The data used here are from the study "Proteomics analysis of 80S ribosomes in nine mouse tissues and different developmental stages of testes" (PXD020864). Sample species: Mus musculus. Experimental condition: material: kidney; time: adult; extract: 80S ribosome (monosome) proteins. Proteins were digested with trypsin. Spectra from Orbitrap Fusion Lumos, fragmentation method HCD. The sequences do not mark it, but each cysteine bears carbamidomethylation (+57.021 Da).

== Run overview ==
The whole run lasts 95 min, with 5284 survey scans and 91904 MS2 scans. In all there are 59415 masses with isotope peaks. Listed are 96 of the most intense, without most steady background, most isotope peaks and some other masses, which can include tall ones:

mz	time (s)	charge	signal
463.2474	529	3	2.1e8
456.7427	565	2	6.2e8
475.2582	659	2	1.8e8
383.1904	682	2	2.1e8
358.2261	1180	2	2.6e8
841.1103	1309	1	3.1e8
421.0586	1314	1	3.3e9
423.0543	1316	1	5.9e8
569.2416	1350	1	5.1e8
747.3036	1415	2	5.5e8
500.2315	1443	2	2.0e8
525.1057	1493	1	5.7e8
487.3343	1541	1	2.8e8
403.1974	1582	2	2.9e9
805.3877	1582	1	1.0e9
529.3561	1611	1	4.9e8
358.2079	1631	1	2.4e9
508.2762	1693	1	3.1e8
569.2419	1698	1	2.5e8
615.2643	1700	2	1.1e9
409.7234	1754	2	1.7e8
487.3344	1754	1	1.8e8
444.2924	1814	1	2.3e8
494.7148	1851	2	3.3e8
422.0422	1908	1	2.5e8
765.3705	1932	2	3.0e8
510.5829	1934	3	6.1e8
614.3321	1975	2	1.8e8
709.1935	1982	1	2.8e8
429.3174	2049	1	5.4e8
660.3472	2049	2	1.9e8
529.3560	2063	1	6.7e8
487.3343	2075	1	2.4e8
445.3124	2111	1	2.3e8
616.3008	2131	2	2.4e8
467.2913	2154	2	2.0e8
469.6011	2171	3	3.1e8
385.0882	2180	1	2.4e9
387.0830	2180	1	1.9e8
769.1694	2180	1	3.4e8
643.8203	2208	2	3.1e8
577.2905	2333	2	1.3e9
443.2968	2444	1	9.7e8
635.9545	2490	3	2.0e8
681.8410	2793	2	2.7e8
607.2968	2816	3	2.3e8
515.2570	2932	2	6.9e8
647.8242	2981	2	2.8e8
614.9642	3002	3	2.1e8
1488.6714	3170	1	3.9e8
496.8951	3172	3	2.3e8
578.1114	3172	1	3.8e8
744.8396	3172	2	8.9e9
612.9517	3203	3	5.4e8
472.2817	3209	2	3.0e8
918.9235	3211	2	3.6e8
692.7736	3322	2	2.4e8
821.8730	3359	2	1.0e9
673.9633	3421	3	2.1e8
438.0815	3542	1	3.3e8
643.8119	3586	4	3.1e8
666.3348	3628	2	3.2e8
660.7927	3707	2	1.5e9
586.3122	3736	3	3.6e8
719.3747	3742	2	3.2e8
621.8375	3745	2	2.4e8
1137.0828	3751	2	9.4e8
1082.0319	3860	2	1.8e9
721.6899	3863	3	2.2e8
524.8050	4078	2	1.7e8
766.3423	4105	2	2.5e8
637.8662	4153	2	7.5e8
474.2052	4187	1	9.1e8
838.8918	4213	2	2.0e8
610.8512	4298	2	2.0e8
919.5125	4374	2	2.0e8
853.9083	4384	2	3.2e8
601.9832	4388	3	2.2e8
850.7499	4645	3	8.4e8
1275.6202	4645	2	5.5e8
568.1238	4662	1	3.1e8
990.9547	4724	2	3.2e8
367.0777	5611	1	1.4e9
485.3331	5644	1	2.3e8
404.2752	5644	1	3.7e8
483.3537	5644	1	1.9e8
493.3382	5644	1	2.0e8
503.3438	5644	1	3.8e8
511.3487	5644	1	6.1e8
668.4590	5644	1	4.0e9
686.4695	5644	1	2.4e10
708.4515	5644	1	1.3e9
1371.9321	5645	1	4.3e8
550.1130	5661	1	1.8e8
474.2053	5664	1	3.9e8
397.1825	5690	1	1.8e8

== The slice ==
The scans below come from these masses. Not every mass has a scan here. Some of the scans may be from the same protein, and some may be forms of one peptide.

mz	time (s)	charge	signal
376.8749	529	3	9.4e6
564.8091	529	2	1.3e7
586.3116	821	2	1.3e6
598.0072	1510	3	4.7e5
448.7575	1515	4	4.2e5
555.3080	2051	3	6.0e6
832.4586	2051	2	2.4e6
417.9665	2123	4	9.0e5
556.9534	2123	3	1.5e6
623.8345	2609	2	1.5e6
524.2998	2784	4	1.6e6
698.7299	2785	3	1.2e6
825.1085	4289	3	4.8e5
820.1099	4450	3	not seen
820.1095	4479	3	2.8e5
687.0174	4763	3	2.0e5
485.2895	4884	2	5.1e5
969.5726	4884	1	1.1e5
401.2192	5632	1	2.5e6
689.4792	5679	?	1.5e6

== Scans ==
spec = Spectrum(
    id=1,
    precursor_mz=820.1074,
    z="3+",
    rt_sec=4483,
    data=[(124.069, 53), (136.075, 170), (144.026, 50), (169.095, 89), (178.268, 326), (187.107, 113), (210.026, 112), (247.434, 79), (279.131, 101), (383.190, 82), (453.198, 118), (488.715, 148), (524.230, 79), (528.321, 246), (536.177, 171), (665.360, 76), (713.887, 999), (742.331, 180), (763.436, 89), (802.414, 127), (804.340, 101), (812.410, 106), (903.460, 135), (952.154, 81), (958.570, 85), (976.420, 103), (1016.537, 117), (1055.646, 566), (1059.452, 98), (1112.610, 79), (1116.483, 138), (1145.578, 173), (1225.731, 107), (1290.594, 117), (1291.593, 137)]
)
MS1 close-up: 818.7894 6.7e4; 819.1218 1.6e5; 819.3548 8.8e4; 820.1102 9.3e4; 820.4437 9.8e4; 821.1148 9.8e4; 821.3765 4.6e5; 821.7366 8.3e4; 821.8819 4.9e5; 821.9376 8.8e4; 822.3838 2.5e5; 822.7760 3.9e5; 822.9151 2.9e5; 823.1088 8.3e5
Peak annotations:
136.075: Imm-Y
453.198: b8++
488.715: b9++
524.230: b10++
528.321: y9++
742.331: b7
958.570: y8
976.420: b9
1055.646: y9
1116.483: b11-H2O
1225.731: y11
1290.594: b13
1291.593: b13 13C
Candidate peptides:
- HVGGPMYYAASVGLPTVLEKLQK (0.90)

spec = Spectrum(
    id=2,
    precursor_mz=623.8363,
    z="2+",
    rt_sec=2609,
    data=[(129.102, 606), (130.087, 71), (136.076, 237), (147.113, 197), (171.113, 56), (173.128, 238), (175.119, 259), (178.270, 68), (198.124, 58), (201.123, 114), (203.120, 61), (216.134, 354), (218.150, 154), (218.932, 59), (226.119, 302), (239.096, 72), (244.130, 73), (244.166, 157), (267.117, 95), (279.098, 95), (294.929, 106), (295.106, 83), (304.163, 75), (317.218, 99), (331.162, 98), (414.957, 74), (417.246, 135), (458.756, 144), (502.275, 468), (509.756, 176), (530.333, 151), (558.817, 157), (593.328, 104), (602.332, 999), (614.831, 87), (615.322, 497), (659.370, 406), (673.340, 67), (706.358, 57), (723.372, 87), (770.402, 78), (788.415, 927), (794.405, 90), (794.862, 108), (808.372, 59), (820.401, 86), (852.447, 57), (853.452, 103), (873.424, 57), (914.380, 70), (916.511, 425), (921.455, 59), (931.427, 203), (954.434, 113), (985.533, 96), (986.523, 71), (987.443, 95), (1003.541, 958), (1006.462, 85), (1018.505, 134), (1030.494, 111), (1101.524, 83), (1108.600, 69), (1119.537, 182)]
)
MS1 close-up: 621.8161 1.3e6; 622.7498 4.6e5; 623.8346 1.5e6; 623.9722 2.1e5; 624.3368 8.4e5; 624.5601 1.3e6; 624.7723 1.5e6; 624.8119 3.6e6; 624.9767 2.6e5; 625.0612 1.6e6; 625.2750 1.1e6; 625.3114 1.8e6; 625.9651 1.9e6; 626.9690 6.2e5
Peak annotations:
173.128: int. IS-CO
175.119: y1
201.123: int. IS
216.134: a2
226.119: b2-H2O
244.130: b2
304.163: y2
331.162: b3
417.246: y3
458.756: y7++
502.275: y8++
530.333: y4
558.817: y9++
614.831: precursor-H2O++
615.322: precursor-NH3++
659.370: y5
770.402: y6-H2O
788.415: y6
916.511: y7
985.533: y8-H2O
986.523: y8-NH3
1003.541: y8
Candidate peptides:
- (carb)-SISKEEILER (0.90)

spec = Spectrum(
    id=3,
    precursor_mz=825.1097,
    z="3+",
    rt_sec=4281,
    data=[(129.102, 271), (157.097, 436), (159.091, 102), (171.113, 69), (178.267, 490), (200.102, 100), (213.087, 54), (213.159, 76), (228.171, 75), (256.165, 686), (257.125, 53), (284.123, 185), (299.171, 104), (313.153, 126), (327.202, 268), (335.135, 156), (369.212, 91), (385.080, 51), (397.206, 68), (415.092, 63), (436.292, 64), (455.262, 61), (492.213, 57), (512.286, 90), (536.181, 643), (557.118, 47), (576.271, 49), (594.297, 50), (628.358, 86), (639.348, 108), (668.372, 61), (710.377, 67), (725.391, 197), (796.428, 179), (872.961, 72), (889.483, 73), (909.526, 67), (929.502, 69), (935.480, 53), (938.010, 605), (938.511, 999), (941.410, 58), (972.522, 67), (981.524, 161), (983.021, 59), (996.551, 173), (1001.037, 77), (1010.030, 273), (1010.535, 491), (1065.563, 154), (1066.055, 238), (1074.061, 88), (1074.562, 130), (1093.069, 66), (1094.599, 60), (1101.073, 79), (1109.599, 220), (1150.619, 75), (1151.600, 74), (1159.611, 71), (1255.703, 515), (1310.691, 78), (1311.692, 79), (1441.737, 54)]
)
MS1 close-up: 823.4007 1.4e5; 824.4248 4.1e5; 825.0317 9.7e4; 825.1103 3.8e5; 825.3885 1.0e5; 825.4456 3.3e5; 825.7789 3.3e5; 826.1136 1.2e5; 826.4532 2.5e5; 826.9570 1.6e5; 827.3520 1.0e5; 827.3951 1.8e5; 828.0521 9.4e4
Peak annotations:
129.102: a1
157.097: b1
159.091: Imm-W
171.113: int. VA
200.102: int. AQ
228.171: a2
256.165: b2
257.125: int. AQG
299.171: int. VAQ
327.202: b3
436.292: int. PPLK
455.262: b4
512.286: b5
668.372: y6
725.391: y7
796.428: y8
889.483: y16++
909.526: y9
929.502: y17-NH3++
938.010: y17++
938.511: y17++ 13C
972.522: y18-H2O++
981.524: y18++
996.551: y10
1001.037: y19-H2O++
1010.030: y19++
1010.535: y19++ 13C
1065.563: y20-NH3++
1074.061: y20++
1074.562: y20++ 13C
1101.073: y21-NH3++
1109.599: y21++
1150.619: y22-NH3++
1310.691: y12
1311.692: y12 13C
Candidate peptides:
- (carb)-LVAQGSPPLKEWQSLAGPHSSKL (0.85)
- none of these (0.15)

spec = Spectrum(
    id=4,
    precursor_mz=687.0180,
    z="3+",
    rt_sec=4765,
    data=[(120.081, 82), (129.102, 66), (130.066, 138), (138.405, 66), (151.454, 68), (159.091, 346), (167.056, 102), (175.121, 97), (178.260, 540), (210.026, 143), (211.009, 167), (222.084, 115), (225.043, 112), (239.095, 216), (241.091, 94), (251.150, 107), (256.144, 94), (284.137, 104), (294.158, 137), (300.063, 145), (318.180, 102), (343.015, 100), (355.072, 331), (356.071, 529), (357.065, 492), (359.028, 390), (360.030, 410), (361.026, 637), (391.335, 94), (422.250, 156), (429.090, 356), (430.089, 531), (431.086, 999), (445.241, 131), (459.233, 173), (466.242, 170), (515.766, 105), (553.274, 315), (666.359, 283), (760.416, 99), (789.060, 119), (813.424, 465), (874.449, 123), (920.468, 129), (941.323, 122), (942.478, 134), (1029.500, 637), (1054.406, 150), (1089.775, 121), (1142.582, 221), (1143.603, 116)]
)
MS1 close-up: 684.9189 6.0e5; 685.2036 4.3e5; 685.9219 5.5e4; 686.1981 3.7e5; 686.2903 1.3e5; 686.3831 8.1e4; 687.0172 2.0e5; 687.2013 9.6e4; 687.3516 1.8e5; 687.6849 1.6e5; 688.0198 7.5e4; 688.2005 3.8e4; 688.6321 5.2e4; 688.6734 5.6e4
Peak annotations:
120.081: Imm-F
129.102: a1
159.091: Imm-W
175.121: y1
251.150: b4-H2O++
294.158: b2
422.250: b3
459.233: b7++
466.242: y3
553.274: y4
666.359: y5
813.424: y6
874.449: y14-H2O++
942.478: y7
1029.500: y8
1142.582: y9
Candidate peptides:
- (carb)-IHKPDPWLSEFLSQYR (0.80)
- none of these (0.20)

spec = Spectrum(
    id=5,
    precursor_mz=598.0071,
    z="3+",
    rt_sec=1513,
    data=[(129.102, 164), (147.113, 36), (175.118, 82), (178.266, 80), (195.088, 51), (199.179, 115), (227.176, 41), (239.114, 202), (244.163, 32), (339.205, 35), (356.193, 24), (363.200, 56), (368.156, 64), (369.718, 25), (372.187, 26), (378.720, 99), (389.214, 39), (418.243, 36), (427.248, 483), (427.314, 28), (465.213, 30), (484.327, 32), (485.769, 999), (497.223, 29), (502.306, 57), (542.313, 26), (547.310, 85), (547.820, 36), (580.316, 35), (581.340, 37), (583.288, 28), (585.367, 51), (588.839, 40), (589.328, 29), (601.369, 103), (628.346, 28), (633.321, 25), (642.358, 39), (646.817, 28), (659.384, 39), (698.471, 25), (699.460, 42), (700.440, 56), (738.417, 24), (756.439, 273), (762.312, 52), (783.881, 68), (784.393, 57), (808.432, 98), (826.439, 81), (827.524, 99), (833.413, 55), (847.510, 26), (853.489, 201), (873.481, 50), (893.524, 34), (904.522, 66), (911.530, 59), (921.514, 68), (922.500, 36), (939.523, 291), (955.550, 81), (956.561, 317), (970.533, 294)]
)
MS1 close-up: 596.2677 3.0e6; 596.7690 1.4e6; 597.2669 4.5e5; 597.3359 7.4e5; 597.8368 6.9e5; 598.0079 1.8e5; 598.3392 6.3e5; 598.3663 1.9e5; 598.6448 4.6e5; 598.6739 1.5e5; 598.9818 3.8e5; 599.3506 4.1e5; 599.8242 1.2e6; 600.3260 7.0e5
Peak annotations:
129.102: y1-H2O
147.113: y1
356.193: int. GQGL
369.718: y7-H2O++
378.720: y7++
418.243: y8-H2O++
427.248: y8++
642.358: b7
659.384: y6
738.417: y7-H2O
756.439: y7
808.432: b9-H2O
826.439: b9
853.489: y8
911.530: a10
921.514: b10-H2O
922.500: b10-NH3
939.523: b10
Candidate peptides:
- KGQGLTGPSLPPGTPTRK (0.90)

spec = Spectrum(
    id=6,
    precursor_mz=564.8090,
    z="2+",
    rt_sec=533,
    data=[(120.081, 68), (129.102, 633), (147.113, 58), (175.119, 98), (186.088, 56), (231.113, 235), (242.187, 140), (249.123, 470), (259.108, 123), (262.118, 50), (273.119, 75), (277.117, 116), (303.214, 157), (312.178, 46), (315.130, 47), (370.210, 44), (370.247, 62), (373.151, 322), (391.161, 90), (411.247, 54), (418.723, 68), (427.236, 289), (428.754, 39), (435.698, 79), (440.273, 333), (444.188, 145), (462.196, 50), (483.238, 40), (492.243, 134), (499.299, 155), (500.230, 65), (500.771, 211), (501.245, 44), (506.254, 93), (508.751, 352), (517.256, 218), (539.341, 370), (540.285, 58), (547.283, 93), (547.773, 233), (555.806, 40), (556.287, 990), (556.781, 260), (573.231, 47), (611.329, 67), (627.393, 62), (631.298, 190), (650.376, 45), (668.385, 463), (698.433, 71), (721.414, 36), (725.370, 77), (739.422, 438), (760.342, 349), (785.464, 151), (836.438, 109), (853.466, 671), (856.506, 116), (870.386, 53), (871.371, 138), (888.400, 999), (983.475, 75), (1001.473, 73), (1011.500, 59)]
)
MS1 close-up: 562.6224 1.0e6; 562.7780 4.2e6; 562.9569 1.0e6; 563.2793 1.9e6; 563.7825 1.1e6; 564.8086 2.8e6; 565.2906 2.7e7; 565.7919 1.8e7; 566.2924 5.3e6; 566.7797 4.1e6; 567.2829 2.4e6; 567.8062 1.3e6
Peak annotations:
175.119: y1
273.119: b3
428.754: y8++
499.299: y4
555.806: precursor-H2O++
627.393: y5
698.433: y6
785.464: y7
856.506: y8
Candidate peptides:
- SGQASAKPNLR (0.99)

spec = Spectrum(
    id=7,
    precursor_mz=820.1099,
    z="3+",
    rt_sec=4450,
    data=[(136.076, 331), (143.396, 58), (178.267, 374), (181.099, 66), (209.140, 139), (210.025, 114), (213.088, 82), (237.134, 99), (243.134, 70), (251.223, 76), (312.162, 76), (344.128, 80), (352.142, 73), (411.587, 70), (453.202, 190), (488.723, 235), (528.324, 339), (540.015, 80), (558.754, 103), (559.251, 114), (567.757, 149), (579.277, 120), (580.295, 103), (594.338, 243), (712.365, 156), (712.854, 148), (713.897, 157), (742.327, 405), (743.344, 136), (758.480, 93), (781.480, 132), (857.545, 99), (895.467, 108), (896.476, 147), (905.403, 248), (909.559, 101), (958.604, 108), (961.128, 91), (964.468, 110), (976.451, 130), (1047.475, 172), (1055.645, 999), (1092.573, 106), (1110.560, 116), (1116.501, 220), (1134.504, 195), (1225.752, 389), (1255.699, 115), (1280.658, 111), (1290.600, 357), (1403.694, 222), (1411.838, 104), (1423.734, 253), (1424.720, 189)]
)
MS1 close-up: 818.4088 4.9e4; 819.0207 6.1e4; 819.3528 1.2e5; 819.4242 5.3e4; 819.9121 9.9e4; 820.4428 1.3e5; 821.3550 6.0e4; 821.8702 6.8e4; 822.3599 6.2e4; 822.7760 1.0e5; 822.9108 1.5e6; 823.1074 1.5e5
Same precursor as scan 1. Shared peaks include that scan's b7, b8++, b9++, b13, y9, y9++ and y11.
Peak annotations:
136.076: Imm-Y
209.140: a2
237.134: b2
243.134: int. LE
453.202: b8++
488.723: b9++
528.324: y9++
558.754: b11-H2O++
559.251: b11-H2O++ 13C
567.757: b11++
579.277: b6
742.327: b7
758.480: y6
857.545: y7
905.403: b8
958.604: y8
976.451: b9
1047.475: b10
1055.645: y9
1092.573: b21++
1116.501: b11-H2O
1134.504: b11
1225.752: y11
1290.600: b13
1403.694: b14
1411.838: y13
Candidate peptides:
- HVGGPMYYAASVGLPTVLEKLQK (0.99)

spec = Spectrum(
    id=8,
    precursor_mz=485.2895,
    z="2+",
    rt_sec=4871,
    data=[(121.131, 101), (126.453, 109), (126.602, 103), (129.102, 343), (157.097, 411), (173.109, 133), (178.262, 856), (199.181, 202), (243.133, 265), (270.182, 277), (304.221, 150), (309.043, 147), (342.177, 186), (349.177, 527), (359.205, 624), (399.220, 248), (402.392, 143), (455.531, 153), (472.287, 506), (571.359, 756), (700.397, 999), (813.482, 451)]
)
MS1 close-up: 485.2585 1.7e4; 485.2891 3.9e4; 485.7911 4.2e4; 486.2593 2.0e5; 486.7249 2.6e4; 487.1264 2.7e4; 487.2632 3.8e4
Peak annotations:
129.102: a1
157.097: b1
243.133: int. LE
270.182: b2
342.177: y3-NH3
359.205: y3
399.220: b3
472.287: y4
571.359: y5
700.397: y6
813.482: y7
Candidate peptides:
- (carb)-LLEVIPSR (0.90)

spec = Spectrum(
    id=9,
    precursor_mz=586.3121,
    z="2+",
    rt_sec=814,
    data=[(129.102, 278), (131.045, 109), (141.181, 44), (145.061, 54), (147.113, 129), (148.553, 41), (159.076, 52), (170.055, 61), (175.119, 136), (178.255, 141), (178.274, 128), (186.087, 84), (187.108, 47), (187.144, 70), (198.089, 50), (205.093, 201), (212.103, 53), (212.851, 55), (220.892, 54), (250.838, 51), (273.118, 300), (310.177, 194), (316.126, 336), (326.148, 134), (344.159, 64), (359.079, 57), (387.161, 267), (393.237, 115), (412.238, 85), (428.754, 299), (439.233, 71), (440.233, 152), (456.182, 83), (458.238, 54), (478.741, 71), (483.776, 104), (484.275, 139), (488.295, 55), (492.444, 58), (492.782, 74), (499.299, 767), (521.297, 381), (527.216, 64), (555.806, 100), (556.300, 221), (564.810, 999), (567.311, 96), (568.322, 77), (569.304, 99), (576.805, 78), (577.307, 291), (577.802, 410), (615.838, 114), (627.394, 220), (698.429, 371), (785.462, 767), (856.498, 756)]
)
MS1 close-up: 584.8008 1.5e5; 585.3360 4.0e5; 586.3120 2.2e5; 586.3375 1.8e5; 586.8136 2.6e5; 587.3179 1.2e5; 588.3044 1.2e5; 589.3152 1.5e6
Compared with scan 6, the neutral mass is about 43.01 Da heavier. Shared peaks include scan 6's y1, y4, y5, y6, y7, y8 and y8++. Moved by the same mass: that scan's b3 to 316.126.
Peak annotations:
131.045: b1
159.076: int. AS
170.055: b2-H2O
175.119: y1
186.087: int. GQ
212.103: int. PN
316.126: b3
344.159: int. GQAS
387.161: b4
393.237: y7++
428.754: y8++
456.182: b5-H2O
483.776: y9-H2O++
484.275: y9-NH3++
492.782: y9++
499.299: y4
521.297: y10++
527.216: b6-H2O
577.307: precursor-H2O++
577.802: precursor-NH3++
627.394: y5
698.429: y6
785.462: y7
856.498: y8
Candidate peptides:
- (carb)-SGQASAKPNLR (0.90)

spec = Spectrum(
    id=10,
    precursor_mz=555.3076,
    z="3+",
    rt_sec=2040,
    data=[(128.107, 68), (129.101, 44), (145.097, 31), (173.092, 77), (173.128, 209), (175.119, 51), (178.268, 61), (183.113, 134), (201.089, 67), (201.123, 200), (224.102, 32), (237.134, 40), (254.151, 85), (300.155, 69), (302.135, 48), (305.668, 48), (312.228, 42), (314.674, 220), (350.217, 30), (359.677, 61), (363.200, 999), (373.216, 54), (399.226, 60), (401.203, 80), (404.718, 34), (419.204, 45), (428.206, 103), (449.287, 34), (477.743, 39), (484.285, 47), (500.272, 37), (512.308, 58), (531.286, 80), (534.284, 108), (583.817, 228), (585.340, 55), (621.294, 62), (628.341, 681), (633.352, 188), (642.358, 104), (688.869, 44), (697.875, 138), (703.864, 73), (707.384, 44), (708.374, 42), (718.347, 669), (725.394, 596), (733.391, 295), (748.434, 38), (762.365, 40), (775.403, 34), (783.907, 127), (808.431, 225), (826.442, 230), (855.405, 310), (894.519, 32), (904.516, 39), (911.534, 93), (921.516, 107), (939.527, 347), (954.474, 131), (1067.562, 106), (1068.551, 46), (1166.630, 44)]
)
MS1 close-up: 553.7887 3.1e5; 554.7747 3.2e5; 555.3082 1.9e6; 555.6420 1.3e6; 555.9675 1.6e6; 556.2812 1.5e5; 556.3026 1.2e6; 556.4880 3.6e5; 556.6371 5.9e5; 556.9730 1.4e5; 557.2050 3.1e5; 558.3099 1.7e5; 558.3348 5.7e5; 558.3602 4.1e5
Relative to scan 5, the neutral mass is about 128.10 Da lighter. Recurring here: that scan's b7, b9 and b10. Shifted by that mass, divided by the ion's charge: scan 5's y6 to 531.286 (y5 here), y7 to 628.341 (y6 here), y7++ to 314.674 (y6++ here), y8 to 725.394 (y7 here), y8++ to 363.200 (y7++ here).
Peak annotations:
173.128: int. SL-CO
175.119: y1
183.113: int. SL-H2O
201.123: int. SL
300.155: int. TPT
305.668: y6-H2O++
314.674: y6++
363.200: y7++
373.216: y3
404.718: b9-H2O++
484.285: b5
531.286: y5
585.340: b6
628.341: y6
642.358: b7
707.384: y7-H2O
708.374: y7-NH3
725.394: y7
808.431: b9-H2O
826.442: b9
911.534: a10
921.516: b10-H2O
939.527: b10
Candidate peptides:
- KGQGLTGPSLPPGTPTR (0.99)

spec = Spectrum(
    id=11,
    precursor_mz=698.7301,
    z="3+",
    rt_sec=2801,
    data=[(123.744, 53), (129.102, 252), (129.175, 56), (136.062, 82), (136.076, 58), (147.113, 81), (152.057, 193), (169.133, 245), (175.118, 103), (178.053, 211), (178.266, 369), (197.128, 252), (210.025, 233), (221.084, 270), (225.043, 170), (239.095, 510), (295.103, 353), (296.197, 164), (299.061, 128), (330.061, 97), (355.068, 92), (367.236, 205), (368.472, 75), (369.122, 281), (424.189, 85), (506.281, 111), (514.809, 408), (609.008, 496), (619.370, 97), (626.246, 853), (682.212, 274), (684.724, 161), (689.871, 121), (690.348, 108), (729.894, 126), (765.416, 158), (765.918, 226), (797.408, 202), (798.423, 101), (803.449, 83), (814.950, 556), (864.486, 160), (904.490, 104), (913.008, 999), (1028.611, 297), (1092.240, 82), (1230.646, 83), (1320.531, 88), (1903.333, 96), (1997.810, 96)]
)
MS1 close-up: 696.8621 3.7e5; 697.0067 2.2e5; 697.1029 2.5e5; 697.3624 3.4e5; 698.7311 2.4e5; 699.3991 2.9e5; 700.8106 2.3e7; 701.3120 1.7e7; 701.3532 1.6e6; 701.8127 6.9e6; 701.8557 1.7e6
Peak annotations:
129.102: a2
147.113: y1
296.197: int. PVV
367.236: b4
514.809: y9++
609.008: y17+++
729.894: y13++
765.416: y14++
765.918: y14++ 13C
803.449: y7
814.950: y15++
864.486: y16++
904.490: y17-NH3++
913.008: y17++
1028.611: y9
1230.646: y11
Candidate peptides:
- VGIPVVAVESDPKQLDTAKK (0.90)

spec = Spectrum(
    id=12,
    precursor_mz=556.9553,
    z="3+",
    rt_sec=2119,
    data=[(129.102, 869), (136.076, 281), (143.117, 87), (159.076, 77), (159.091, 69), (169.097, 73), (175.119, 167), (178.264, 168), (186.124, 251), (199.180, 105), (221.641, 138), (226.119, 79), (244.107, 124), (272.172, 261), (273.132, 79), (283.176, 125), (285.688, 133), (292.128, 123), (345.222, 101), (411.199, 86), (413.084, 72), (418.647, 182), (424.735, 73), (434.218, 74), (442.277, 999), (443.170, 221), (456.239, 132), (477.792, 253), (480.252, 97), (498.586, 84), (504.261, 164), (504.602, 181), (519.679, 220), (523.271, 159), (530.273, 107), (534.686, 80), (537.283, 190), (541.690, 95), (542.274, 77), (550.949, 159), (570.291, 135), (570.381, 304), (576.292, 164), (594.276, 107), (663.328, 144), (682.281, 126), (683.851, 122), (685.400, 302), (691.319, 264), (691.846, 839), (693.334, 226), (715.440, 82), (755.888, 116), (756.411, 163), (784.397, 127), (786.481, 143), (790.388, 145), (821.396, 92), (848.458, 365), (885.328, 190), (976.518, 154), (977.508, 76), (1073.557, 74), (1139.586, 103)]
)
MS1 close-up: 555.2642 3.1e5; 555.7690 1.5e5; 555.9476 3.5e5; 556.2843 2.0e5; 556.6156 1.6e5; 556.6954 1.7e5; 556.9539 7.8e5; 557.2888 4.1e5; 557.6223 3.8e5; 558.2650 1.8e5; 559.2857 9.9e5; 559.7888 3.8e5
Peak annotations:
136.076: Imm-Y
159.076: b2
159.091: Imm-W
175.119: y1
186.124: int. GK
221.641: y4++
244.107: int. GW
285.688: y5++
292.128: int. YQ
345.222: y3
411.199: b7++
424.735: y7++
442.277: y4
480.252: y8-NH3++
504.261: y12+++
523.271: y13+++
530.273: b5
550.949: precursor-H2O+++
570.291: y9++
570.381: y5
663.328: y10++
685.400: y6
691.846: y11++
693.334: b6
755.888: y12++
784.397: y13++
821.396: b7
848.458: y7
976.518: y8
1139.586: y9
Candidate peptides:
- TGKGWYQYDKPLGR (0.99)
Likely co-fragmented peptide: NWHGVPGKVDAAMAGR/3 at m/z 555.95, with y4 434.218, y6 576.292, b5 594.276, y7 691.319, y8 790.388

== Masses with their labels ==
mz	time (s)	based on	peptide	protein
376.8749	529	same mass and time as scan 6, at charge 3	SGQASAKPNLR	Ehhadh
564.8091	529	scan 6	SGQASAKPNLR	Ehhadh
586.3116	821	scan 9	(carb)-SGQASAKPNLR	Ehhadh
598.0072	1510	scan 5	KGQGLTGPSLPPGTPTRK	Ehhadh
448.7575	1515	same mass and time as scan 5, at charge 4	KGQGLTGPSLPPGTPTRK	Ehhadh
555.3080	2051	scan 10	KGQGLTGPSLPPGTPTR	Ehhadh
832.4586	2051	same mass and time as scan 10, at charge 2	KGQGLTGPSLPPGTPTR	Ehhadh
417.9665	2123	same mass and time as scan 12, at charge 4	TGKGWYQYDKPLGR	Ehhadh
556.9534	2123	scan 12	TGKGWYQYDKPLGR	Ehhadh
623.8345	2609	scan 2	(carb)-SISKEEILER	Ehhadh
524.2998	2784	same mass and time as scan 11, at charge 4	VGIPVVAVESDPKQLDTAKK	Ehhadh
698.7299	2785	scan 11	VGIPVVAVESDPKQLDTAKK	Ehhadh
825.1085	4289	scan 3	(carb)-LVAQGSPPLKEWQSLAGPHSSKL	Ehhadh
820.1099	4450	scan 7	HVGGPMYYAASVGLPTVLEKLQK	Ehhadh
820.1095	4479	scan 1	HVGGPMYYAASVGLPTVLEKLQK	Ehhadh
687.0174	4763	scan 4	(carb)-IHKPDPWLSEFLSQYR (uncertain)	Ehhadh, if the peptide is right
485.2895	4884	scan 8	(carb)-LLEVIPSR	Ehhadh
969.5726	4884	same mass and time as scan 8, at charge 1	(carb)-LLEVIPSR	Ehhadh
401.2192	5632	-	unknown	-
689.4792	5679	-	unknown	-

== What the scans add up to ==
- Scans 1, 2, 3, 5, 6, 7, 8, 9, 10, 11 and 12: 9 peptides of Peroxisomal bifunctional enzyme (Ehhadh, Q9DBM2). These scans cover residues 317-336, 349-359, 437-444, 530-547, 570-583, 608-617, 654-676 and 696-718 of its 718 residues. Scan 4 may belong here too.